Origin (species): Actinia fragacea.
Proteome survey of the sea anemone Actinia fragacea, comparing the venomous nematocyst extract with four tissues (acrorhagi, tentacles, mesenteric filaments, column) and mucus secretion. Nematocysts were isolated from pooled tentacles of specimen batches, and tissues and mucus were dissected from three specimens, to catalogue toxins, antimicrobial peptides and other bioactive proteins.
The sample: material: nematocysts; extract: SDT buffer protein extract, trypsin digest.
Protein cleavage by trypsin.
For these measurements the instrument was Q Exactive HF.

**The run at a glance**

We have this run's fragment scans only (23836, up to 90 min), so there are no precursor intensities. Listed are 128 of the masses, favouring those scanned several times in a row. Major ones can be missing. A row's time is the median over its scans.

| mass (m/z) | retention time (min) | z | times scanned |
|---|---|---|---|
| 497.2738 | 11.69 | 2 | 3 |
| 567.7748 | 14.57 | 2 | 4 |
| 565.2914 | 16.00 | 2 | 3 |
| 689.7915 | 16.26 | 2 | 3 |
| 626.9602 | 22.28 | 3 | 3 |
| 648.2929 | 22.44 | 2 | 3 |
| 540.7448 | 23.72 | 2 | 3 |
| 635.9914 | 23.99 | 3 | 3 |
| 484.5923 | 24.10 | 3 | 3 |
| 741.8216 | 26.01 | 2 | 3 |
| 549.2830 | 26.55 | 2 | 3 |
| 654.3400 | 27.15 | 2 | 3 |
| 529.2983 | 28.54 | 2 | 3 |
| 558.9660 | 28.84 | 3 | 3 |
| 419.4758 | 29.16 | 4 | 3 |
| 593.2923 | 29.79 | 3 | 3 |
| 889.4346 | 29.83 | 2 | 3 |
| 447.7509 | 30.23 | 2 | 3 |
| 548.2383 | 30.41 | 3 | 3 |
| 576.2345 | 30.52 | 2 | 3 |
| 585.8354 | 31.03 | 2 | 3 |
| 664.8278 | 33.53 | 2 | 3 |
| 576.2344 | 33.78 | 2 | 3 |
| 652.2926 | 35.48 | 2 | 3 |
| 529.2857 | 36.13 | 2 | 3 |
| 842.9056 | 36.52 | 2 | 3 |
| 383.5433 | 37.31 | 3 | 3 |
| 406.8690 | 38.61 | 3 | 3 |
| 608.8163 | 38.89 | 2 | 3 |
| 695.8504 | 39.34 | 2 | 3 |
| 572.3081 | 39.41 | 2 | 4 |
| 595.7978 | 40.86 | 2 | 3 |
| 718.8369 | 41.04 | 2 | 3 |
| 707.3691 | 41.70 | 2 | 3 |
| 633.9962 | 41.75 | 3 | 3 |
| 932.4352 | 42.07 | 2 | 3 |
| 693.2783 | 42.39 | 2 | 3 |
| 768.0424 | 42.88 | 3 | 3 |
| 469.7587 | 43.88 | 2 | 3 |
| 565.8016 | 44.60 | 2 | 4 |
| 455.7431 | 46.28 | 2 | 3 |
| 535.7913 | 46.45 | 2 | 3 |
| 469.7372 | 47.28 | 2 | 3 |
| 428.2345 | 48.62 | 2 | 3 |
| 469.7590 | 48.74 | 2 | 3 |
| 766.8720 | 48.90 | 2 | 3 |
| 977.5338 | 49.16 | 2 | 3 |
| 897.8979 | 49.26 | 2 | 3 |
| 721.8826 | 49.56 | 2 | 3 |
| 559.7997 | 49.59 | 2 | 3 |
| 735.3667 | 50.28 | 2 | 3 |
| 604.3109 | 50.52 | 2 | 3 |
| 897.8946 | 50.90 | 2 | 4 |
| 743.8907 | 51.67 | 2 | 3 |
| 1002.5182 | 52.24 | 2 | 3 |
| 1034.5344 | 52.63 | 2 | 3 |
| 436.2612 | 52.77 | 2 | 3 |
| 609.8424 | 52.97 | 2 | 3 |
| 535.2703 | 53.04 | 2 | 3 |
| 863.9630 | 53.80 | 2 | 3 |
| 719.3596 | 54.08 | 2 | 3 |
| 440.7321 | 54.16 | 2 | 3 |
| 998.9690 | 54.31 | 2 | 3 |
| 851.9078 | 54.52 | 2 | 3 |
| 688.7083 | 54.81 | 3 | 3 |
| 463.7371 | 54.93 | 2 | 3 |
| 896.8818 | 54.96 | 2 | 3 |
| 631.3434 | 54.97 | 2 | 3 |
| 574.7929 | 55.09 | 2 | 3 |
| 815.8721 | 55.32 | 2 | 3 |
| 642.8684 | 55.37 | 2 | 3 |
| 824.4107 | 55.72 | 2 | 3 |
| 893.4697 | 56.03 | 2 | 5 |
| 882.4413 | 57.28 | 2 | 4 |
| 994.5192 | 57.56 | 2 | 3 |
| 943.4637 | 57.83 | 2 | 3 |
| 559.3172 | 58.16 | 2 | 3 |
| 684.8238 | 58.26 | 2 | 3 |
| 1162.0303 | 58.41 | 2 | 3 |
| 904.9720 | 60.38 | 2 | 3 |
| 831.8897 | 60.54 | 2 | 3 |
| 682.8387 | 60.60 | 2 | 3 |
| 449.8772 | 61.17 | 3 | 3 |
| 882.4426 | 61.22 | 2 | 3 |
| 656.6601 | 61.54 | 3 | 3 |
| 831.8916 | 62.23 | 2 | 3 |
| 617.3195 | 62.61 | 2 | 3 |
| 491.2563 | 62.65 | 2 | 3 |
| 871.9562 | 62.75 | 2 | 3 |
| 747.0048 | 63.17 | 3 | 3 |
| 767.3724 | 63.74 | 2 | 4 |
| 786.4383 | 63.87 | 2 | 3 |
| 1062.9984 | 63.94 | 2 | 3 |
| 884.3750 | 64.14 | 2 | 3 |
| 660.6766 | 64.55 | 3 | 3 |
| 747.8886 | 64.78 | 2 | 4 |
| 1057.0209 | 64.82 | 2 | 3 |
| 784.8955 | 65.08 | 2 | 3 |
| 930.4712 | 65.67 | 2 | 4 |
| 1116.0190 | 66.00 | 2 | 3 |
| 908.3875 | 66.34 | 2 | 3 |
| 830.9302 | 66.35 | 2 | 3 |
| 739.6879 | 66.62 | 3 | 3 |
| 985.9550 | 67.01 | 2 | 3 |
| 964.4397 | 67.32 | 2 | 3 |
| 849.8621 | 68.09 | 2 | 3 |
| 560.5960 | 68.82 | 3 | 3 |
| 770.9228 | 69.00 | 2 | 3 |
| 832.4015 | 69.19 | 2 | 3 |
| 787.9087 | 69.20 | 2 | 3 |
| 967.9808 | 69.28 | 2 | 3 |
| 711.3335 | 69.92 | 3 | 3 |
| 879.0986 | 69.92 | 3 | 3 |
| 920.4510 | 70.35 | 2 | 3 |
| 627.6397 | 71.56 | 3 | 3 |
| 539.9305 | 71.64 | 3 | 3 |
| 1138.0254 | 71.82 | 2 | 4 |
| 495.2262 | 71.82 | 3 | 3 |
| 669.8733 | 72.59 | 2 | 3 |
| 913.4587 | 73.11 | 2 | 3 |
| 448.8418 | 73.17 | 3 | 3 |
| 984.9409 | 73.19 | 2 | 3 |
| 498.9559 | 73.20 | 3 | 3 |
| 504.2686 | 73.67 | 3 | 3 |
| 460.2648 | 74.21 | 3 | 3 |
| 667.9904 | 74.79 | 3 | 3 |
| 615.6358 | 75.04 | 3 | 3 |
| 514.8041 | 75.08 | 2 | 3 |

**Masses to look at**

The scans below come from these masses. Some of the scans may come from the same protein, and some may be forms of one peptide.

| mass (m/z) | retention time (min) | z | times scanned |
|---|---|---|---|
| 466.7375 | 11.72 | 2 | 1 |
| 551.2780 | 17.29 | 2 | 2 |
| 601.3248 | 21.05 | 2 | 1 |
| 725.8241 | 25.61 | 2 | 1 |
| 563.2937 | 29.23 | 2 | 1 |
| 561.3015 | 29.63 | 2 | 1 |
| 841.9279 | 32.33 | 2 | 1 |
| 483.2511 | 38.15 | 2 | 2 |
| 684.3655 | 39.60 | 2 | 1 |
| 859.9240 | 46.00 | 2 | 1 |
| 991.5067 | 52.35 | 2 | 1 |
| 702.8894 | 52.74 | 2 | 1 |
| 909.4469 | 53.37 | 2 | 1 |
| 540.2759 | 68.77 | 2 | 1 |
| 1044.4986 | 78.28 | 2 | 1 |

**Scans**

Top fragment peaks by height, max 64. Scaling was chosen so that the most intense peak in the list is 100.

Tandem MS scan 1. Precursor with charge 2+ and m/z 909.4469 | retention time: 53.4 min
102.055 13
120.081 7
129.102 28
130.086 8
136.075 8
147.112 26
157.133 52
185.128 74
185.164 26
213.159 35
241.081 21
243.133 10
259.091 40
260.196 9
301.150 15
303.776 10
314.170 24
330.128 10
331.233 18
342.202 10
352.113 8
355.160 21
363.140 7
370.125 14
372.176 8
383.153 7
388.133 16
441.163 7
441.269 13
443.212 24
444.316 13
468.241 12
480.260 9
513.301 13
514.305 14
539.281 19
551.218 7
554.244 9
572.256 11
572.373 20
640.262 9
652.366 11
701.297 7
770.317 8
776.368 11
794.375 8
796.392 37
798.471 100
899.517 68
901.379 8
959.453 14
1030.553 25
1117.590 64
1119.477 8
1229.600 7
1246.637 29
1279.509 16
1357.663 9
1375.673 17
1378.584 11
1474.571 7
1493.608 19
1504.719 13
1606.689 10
Annotated peaks:
- 147.11: y1 +K
- 260.20: y2 +I
- 331.23: y3 +A
- 444.32: y4 +L
- 572.37: y5 +Q
- 798.47: y7 +PE
- 899.52: y8 +T
- 1030.55: y9 +M
- 1117.59: y10 +S
- 1246.64: y11 +E
- 1375.67: y12 +E
- 1504.72: y13 +E
- 185.13: b2 +AL
- 314.17: b3 +E
- 443.21: b4 +E
- 572.26: b5 +E
- 701.30: b6 +E
- 129.10: y1-H2O
- 130.09: y1-NH3
- 1229.60: y11-NH3
- 1357.66: y12-H2O
- 554.24: b5-H2O
- 770.32: b7-H2O
- 157.13: a2
- 241.08: internal-EE-H2O
- 243.13: internal-LE
- 259.09: internal-EE
- 355.16: internal-PEQ
- 370.13: internal-EEE-H2O
- 372.18: internal-LEE
- 388.13: internal-EEE
- 468.24: internal-PEQL
- 539.28: internal-PEQLA
- 652.37: internal-PEQLAI
- 102.06: Imm-E
What it could be:
- ALEEEESMTPEQLAIK - very strong, 99%

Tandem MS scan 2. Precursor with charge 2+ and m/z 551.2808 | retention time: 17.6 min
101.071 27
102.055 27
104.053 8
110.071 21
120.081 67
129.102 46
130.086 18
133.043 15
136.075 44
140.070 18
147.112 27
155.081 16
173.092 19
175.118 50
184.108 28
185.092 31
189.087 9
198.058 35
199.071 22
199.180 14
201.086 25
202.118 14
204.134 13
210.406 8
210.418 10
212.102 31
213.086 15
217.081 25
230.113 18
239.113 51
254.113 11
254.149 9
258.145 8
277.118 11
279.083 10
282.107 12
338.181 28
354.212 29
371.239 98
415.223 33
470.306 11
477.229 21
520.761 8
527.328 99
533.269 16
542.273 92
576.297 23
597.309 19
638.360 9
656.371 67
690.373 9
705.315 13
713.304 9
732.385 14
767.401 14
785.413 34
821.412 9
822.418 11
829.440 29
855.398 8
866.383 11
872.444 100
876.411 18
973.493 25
Annotated peaks: none
What it could be: no confident match

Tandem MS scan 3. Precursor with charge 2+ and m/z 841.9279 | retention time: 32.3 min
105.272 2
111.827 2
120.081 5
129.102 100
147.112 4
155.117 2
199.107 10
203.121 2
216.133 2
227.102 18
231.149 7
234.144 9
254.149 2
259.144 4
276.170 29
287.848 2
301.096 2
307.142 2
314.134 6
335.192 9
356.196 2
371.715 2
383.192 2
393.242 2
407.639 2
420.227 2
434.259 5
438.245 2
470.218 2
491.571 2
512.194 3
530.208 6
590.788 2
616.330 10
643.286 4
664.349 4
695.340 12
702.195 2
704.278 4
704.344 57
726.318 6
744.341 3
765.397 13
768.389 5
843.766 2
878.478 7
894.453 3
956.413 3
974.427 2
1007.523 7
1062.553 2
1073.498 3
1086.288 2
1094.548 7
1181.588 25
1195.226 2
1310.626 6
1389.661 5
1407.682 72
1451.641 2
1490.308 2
Annotated peaks:
- 147.11: y1 +K
- 234.14: y2 +S
- 335.19: y3 +T
- 434.26: y4 +V
- 664.35: y6 +TE
- 765.40: y7 +T
- 878.48: y8 +I
- 1007.52: y9 +E
- 1094.55: y10 +S
- 1181.59: y11 +S
- 1310.63: y12 +E
- 1407.68: y13 +P
- 704.34: y13²⁺
- 768.39: y14²⁺ +K
- 276.17: b2 +FK
- 129.10: y1-H2O
- 216.13: y2-H2O
- 1389.66: y13-H2O
- 695.34: y13-H2O²⁺
- 259.14: b2-NH3
- 356.20: b3-NH3
- 199.11: internal-PE-CO
- 227.10: internal-PE
- 314.13: internal-PES
- 530.21: internal-PESSE
- 120.08: Imm-F
What it could be:
- FKPESSEITTEVTSK - moderate, 75%

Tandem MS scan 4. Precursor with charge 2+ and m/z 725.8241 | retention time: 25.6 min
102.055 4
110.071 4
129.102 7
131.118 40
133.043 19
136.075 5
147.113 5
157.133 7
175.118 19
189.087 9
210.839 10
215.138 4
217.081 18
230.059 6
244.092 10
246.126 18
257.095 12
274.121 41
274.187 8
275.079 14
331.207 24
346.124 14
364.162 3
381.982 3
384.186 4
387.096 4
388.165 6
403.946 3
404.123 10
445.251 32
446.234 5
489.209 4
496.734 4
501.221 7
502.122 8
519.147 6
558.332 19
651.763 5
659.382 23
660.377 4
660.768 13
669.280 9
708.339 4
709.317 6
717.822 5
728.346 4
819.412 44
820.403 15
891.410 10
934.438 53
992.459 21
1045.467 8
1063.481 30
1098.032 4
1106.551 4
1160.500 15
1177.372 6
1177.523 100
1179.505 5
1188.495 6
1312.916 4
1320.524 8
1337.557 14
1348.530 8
Annotated peaks:
- 175.12: y1 +R
- 274.19: y2 +V
- 331.21: y3 +G
- 445.25: y4 +N
- 558.33: y5 +I
- 659.38: y6 +T
- 819.41: y7 +C[Carbamidomethyl]
- 934.44: y8 +D
- 1063.48: y9 +E
- 1177.52: y10 +N
- 1337.56: y11 +C[Carbamidomethyl]
- 669.28: y11²⁺
- 274.12: b2 +IC[Carbamidomethyl]
- 388.17: b3 +N
- 1045.47: y9-H2O
- 1160.50: y10-NH3
- 1320.52: y11-NH3
- 660.77: y11-NH3²⁺
- 246.13: a2
- 215.14: internal-TI
- 244.09: internal-NE
- 275.08: internal-C[Carbamidomethyl]N
- 404.12: internal-C[Carbamidomethyl]NE
- 489.21: internal-C[Carbamidomethyl]TIN
- 519.15: internal-C[Carbamidomethyl]NED
- 102.06: Imm-E
- 133.04: Imm-C(cam)
What it could be:
- IC[Carbamidomethyl]NEDC[Carbamidomethyl]TINGVR - very strong, 99%

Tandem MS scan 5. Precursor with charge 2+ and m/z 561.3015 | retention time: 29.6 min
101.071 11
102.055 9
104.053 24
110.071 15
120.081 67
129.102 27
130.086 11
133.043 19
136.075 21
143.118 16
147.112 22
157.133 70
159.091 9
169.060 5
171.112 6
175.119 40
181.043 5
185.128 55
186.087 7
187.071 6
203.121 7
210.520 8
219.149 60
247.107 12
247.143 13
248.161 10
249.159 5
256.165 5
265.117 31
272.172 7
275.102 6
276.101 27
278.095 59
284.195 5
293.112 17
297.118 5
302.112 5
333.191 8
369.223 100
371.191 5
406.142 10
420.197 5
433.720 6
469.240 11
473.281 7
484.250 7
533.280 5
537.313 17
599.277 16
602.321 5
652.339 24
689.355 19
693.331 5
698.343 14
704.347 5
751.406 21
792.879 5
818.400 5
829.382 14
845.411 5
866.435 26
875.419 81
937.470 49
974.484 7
Annotated peaks:
- 175.12: y1 +R
- 537.31: y4 +SFK
- 652.34: y5 +D
- 751.41: y6 +V
- 866.44: y7 +D
- 433.72: y7²⁺
- 937.47: y8 +A
- 469.24: y8²⁺
- 185.13: b2 +AL
- 256.17: b3 +A
- 371.19: b4 +D
- 157.13: a2
- 120.08: Imm-F
What it could be:
- ALADVDSFKR - very strong, 99%
Likely interfering peptide: FVGESEANIR [z=2] - b2 247.14, y4 473.28, y5 602.32, y6 689.36, y7 818.40, y8 875.42, y9 974.48

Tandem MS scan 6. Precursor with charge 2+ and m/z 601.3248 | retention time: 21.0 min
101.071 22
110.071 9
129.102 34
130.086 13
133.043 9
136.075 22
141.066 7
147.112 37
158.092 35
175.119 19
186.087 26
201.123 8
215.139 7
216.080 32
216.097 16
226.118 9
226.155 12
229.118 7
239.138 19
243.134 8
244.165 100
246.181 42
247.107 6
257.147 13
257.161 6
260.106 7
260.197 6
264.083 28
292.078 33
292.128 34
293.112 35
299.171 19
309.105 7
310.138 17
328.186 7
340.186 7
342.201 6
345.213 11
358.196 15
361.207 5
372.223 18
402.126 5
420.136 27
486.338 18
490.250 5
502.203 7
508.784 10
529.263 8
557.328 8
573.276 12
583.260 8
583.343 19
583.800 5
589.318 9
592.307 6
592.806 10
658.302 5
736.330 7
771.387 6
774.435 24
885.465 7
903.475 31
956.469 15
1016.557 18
Annotated peaks: none
What it could be: no peptide assigned

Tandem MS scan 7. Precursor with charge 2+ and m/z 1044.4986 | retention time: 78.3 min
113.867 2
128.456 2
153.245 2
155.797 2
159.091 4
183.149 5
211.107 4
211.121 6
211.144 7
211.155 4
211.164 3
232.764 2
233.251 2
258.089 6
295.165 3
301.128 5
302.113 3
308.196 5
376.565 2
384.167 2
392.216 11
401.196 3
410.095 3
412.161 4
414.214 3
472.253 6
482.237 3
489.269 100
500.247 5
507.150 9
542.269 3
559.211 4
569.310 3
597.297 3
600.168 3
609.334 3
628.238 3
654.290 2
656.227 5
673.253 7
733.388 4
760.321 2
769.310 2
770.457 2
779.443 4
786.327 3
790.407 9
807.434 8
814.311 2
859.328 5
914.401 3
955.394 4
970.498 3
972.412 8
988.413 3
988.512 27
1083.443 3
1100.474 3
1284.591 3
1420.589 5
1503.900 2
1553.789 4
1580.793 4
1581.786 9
Annotated peaks:
- 295.17: y2 +LY
- 392.22: y3 +P
- 489.27: y4 +P
- 733.39: y6 +PF
- 790.41: y7 +G
- 988.51: y9 +PT
- 302.11: b2 +WD
- 559.21: b4 +EQ
- 673.25: b5 +N
- 859.33: b6 +W
- 972.41: b7 +L
- 1100.47: b8 +Q
- 970.50: y9-H2O
- 656.23: b5-NH3
- 955.39: b7-NH3
- 1083.44: b8-NH3
- 183.15: internal-PL-CO
- 211.14: internal-PL
- 301.13: internal-NW
- 308.20: internal-PPL
- 414.21: internal-NWL
- 500.25: internal-PTGPF
- 542.27: internal-QNWL
- 597.30: internal-PTGPFP
- 159.09: Imm-W
What it could be:
- WDEQNWLQPTGPFPPLY - very strong, 99%

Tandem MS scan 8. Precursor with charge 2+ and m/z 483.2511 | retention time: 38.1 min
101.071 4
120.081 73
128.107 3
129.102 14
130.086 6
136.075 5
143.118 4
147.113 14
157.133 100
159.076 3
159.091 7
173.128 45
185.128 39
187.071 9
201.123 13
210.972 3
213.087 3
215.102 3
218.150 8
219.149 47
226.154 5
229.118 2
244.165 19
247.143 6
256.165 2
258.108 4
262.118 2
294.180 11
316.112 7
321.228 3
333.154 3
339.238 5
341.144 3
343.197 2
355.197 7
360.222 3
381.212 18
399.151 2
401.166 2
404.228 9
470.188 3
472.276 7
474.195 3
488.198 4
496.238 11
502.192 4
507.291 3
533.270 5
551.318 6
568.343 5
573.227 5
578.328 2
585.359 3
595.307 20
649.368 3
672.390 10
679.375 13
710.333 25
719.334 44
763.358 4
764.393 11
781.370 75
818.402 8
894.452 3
Compared with scan 5, the neutral mass is about 156.10 Da lighter. Shared peaks include that scan's b2 and b3. Shifted by that mass: scan 5's y4 to 381.21 (y3 here), y5 to 496.24 (y4 here), y6 to 595.31 (y5 here), y7 to 710.33 (y6 here), y8 to 781.37 (y7 here).
Annotated peaks:
- 147.11: y1 +K
- 294.18: y2 +F
- 381.21: y3 +S
- 496.24: y4 +D
- 595.31: y5 +V
- 710.33: y6 +D
- 781.37: y7 +A
- 894.45: y8 +L
- 185.13: b2 +AL
- 256.17: b3 +A
- 129.10: y1-H2O
- 130.09: y1-NH3
- 763.36: y7-H2O
- 157.13: a2
- 159.08: internal-AD-CO
- 187.07: internal-AD
- 215.10: internal-DV
- 401.17: internal-ADVD
- 120.08: Imm-F
What it could be:
- ALADVDSFK - very strong, 99%
Likely interfering peptide: KPLPDQVSIVEPK [z=3] - b2 226.15, y2 244.17, b3 339.24, y4 472.28, b5 551.32, y5 585.36, y6 672.39, b6 679.38

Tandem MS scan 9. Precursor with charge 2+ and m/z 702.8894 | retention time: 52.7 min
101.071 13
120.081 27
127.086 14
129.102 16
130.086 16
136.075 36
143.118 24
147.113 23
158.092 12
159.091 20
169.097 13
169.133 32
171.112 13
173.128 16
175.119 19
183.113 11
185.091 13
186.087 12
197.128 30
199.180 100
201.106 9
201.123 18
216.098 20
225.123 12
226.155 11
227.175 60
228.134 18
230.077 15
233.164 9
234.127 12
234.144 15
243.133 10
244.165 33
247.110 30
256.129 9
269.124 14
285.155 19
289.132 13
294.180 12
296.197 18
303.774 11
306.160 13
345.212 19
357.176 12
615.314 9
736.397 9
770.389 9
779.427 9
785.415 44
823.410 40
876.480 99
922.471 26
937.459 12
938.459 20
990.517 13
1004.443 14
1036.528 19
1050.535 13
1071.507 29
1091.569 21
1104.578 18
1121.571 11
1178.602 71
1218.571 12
Annotated peaks:
- 147.11: y1 +K
- 244.17: y2 +P
- 345.21: y3 +T
- 779.43: y7
- 876.48: y8 +P
- 990.52: y9 +N
- 1091.57: y10 +T
- 1178.60: y11 +S
- 227.18: b2 +IL
- 129.10: y1-H2O
- 130.09: y1-NH3
- 226.16: y2-H2O
- 296.20: b3-H2O
- 199.18: a2
- 120.08: Imm-F
What it could be:
- ILSTNPSSFITPK - very strong, 99%
Likely interfering peptide: AVNAQWNTLNFK [z=2] - b2 171.11, b3 285.16, y2 294.18, y6 736.40, y7 922.47, y8 1050.54, y9 1121.57

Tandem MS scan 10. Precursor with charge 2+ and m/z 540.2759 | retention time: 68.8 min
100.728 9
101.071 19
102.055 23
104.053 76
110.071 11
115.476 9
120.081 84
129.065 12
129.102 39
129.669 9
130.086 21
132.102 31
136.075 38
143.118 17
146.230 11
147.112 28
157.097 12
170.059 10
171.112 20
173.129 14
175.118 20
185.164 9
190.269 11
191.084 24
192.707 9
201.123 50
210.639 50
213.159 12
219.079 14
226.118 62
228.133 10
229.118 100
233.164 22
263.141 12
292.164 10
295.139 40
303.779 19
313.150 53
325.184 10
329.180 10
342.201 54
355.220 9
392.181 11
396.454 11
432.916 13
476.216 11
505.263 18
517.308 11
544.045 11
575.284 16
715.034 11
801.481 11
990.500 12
Annotated peaks:
- 132.10: y1 +L
- 263.14: y2 +M
- 575.28: y5 +PQS
- 229.12: b2 +VE
- 342.20: b3 +I
- 505.26: b4 +Y
- 201.12: a2
- 295.14: internal-PQS-H2O
- 313.15: internal-PQS
- 476.22: internal-YPQS
- 101.07: Imm-Q
- 102.06: Imm-E
- 104.05: Imm-M
- 136.08: Imm-Y
What it could be:
- VEIYPQSML - moderate, 70%

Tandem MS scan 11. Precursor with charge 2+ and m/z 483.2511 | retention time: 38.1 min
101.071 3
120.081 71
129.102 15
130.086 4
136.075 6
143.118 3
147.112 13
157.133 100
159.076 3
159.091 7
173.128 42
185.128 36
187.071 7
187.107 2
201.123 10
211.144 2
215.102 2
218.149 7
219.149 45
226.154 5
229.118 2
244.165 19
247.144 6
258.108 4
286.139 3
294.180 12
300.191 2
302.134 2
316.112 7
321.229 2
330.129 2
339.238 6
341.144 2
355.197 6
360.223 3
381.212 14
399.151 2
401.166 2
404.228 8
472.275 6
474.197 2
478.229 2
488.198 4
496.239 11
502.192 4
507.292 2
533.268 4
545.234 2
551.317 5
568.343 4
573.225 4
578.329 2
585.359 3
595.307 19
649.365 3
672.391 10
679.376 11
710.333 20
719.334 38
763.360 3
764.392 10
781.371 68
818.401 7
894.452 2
The same precursor as scan 8 and at about the same time. Shared peaks include scan 8's y1, y2, y3, y4, y5, y6, y7 and y8.
Annotated peaks:
- 147.11: y1 +K
- 294.18: y2 +F
- 381.21: y3 +S
- 496.24: y4 +D
- 595.31: y5 +V
- 710.33: y6 +D
- 781.37: y7 +A
- 894.45: y8 +L
- 185.13: b2 +AL
- 129.10: y1-H2O
- 130.09: y1-NH3
- 478.23: y4-H2O
- 763.36: y7-H2O
- 157.13: a2
- 159.08: internal-AD-CO
- 187.07: internal-AD
- 187.11: internal-DV-CO
- 215.10: internal-DV
- 286.14: internal-ADV
- 302.13: internal-VDS
- 330.13: internal-DVD
- 401.17: internal-ADVD
- 120.08: Imm-F
What it could be:
- ALADVDSFK - very strong, 99%
Likely interfering peptide: KPLPDQVSIVEPK [z=3] - b2 226.15, y2 244.17, b3 339.24, y4 472.28, b5 551.32, y5 585.36, y6 672.39, b6 679.38

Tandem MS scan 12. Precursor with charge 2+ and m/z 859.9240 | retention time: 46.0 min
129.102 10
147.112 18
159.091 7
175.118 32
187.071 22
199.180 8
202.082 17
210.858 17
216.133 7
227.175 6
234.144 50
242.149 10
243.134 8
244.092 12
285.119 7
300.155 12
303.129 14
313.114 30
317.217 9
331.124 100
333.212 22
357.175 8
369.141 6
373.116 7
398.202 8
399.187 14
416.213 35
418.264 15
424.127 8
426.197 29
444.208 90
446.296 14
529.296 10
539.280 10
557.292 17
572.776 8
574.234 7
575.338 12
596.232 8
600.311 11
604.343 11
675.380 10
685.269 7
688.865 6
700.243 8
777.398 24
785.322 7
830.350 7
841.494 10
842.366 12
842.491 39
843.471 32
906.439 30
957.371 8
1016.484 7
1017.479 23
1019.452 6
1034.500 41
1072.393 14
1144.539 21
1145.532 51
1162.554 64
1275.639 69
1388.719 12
Annotated peaks:
- 147.11: y1 +K
- 234.14: y2 +S
- 333.21: y3 +V
- 446.30: y4 +L
- 575.34: y5 +E
- 777.40: y7 +SD
- 906.44: y8 +E
- 1034.50: y9 +Q
- 1162.55: y10 +Q
- 1275.64: y11 +I
- 1388.72: y12 +I
- 202.08: b3 +SGG
- 331.12: b4 +E
- 444.21: b5 +I
- 557.29: b6 +I
- 129.10: y1-H2O
- 216.13: y2-H2O
- 1016.48: y9-H2O
- 1017.48: y9-NH3
- 1144.54: y10-H2O
- 1145.53: y10-NH3
- 572.78: y10-H2O²⁺
- 313.11: b4-H2O
- 426.20: b5-H2O
- 539.28: b6-H2O
- 303.13: a4
- 416.21: a5
- 529.30: a6
- 187.07: internal-GE
- 199.18: internal-II-CO
- 227.18: internal-II
- 242.15: internal-IQ
- 243.13: internal-EI
- 244.09: internal-GGE
- 300.16: internal-GEI
- 357.18: internal-GGEI
What it could be:
- SGGEIIQQESDELVSK - very strong, 99%

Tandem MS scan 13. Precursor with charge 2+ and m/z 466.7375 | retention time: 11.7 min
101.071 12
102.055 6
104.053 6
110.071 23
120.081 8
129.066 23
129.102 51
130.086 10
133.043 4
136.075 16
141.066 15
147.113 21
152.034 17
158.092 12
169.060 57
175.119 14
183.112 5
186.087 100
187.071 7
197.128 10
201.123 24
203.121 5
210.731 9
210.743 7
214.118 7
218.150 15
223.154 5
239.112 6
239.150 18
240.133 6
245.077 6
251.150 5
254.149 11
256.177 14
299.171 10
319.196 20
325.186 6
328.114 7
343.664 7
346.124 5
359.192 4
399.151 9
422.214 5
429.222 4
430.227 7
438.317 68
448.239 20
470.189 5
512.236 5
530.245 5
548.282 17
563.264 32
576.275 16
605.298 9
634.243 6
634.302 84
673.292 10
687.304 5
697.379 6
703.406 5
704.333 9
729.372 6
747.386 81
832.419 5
Annotated peaks:
- 147.11: y1 +K
- 218.15: y2 +A
- 319.20: y3 +T
- 448.24: y4 +E
- 563.26: y5 +D
- 634.30: y6 +A
- 747.39: y7 +L
- 186.09: b2 +GQ
- 299.17: b3 +L
- 129.10: y1-H2O
- 130.09: y1-NH3
- 201.12: y2-NH3
- 430.23: y4-H2O
- 729.37: y7-H2O
- 429.22: y8-H2O²⁺
- 169.06: b2-NH3
- 158.09: a2
- 187.07: internal-AD
- 245.08: internal-DE
- 328.11: internal-DET-H2O
- 346.12: internal-DET
- 101.07: Imm-Q
- 102.06: Imm-E
What it could be:
- GQLADETAK - very strong, 99%

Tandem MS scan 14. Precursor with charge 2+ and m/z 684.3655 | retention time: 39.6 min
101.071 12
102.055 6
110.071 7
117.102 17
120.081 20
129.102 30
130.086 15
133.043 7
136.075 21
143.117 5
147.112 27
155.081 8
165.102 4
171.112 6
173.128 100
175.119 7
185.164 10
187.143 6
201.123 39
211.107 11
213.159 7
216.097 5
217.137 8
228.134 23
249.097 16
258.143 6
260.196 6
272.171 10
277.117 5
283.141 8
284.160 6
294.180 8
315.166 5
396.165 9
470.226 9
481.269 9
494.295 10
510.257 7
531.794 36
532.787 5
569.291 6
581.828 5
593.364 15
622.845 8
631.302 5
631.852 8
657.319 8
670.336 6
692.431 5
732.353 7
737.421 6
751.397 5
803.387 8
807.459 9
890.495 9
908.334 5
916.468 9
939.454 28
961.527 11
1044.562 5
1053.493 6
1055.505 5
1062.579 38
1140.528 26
Annotated peaks: none
What it could be: unknown
Some peaks fit a peptide that may have been co-isolated: VQSNPANFSEFK [z=2] - y1 147.11, b2 228.13, y2 294.18, b3 315.17, y4 510.26, y8 939.45, y9 1053.49, y10 1140.53

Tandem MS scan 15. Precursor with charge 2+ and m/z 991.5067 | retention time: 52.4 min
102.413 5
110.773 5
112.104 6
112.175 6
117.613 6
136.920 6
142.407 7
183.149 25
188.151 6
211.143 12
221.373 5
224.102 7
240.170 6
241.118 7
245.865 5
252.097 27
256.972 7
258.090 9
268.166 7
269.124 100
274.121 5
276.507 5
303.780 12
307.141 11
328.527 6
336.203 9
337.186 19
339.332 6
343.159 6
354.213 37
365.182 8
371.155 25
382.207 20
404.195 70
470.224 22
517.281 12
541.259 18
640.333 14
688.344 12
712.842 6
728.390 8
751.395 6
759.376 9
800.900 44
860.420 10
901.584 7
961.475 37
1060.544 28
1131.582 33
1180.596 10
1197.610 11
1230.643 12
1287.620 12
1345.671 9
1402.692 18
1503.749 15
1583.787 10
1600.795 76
Annotated peaks:
- 307.14: y2 +C[Carbamidomethyl]K
- 404.20: y3 +P
- 517.28: y4 +L
- 688.34: y6 +GN
- 759.38: y7 +A
- 860.42: y8 +T
- 961.48: y9 +T
- 1060.54: y10 +V
- 1131.58: y11 +A
- 1230.64: y12 +V
- 1345.67: y13 +D
- 1402.69: y14 +G
- 1503.75: y15 +T
- 1600.80: y16 +P
- 800.90: y16²⁺
- 269.12: b3 +NGP
- 382.21: b4 +L
- 1583.79: y16-NH3
- 252.10: b3-NH3
- 365.18: b4-NH3
- 354.21: a4
- 183.15: internal-PL-CO
- 211.14: internal-PL
- 258.09: internal-PC[Carbamidomethyl]
- 268.17: internal-GPL
- 343.16: internal-GDVA
- 371.16: internal-PTGD
- 470.22: internal-PTGDV
- 541.26: internal-PTGDVA
What it could be:
- NGPLPTGDVAVTTAGNLPC[Carbamidomethyl]K - very strong, 99%

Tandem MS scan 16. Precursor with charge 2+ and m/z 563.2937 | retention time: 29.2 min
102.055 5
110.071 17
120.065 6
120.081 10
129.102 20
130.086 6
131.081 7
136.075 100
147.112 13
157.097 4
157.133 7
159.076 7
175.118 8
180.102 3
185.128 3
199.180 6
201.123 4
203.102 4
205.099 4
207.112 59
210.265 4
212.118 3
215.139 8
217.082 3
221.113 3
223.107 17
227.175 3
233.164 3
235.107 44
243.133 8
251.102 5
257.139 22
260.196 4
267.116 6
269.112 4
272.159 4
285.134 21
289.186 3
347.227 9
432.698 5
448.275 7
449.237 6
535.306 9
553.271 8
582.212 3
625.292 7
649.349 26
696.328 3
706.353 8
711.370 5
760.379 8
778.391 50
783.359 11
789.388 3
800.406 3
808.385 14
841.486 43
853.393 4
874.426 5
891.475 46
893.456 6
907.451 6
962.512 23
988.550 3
Annotated peaks: none
What it could be: not identified

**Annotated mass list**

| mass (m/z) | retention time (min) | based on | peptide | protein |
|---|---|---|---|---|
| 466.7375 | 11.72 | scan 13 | GQLADETAK | Flagellar radial spoke protein 2-like (A0A6P8INH3) |
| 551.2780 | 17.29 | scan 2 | no label | - |
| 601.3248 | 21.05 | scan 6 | no label | - |
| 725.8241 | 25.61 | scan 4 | IC[Carbamidomethyl]NEDC[Carbamidomethyl]TINGVR | Cytochrome P450 3A4-like isoform X1 (A0A6P8HCJ3) |
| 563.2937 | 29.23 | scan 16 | no label | - |
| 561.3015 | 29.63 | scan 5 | ALADVDSFKR | Tropomyosin-1-like (A0A6P8J419) |
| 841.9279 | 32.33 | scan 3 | FKPESSEITTEVTSK (uncertain) | - |
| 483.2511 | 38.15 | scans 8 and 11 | ALADVDSFK | Tropomyosin-1-like (A0A6P8J419) |
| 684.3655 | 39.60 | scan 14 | no label | - |
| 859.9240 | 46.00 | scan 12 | SGGEIIQQESDELVSK | Uncharacterized protein LOC116306030 (A0A6P8IXT6) |
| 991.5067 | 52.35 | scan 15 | NGPLPTGDVAVTTAGNLPC[Carbamidomethyl]K | Uncharacterized protein LOC116306030 (A0A6P8IXT6) |
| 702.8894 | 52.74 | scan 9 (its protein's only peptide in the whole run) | ILSTNPSSFITPK | ATP-binding cassette sub-family D member 3-like (A0A6P8HCT3) (rests on one peptide) |
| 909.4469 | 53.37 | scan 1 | ALEEEESMTPEQLAIK | 26S proteasome non-ATPase regulatory subunit 14 (A0A6P8HUW6) |
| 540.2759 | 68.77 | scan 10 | VEIYPQSML (uncertain) | Uncharacterized protein LOC116306030 (A0A6P8IXT6), if the peptide is right |
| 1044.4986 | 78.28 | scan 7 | WDEQNWLQPTGPFPPLY | Phytanoyl-CoA dioxygenase domain-containing protein 1-like (A0A6P8HSR2) |

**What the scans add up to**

- Scans 5, 8 and 11: 2 peptides of Tropomyosin-1-like (LOC116306804, A0A6P8J419, Actinia tenebrosa). These scans cover residues 45-54 of its 252 residues.
- Scans 12 and 15: 2 peptides of Uncharacterized protein LOC116306030 (LOC116306030, A0A6P8IXT6, Actinia tenebrosa). These scans cover residues 93-128 of its 244 residues. Scan 10 may belong here too.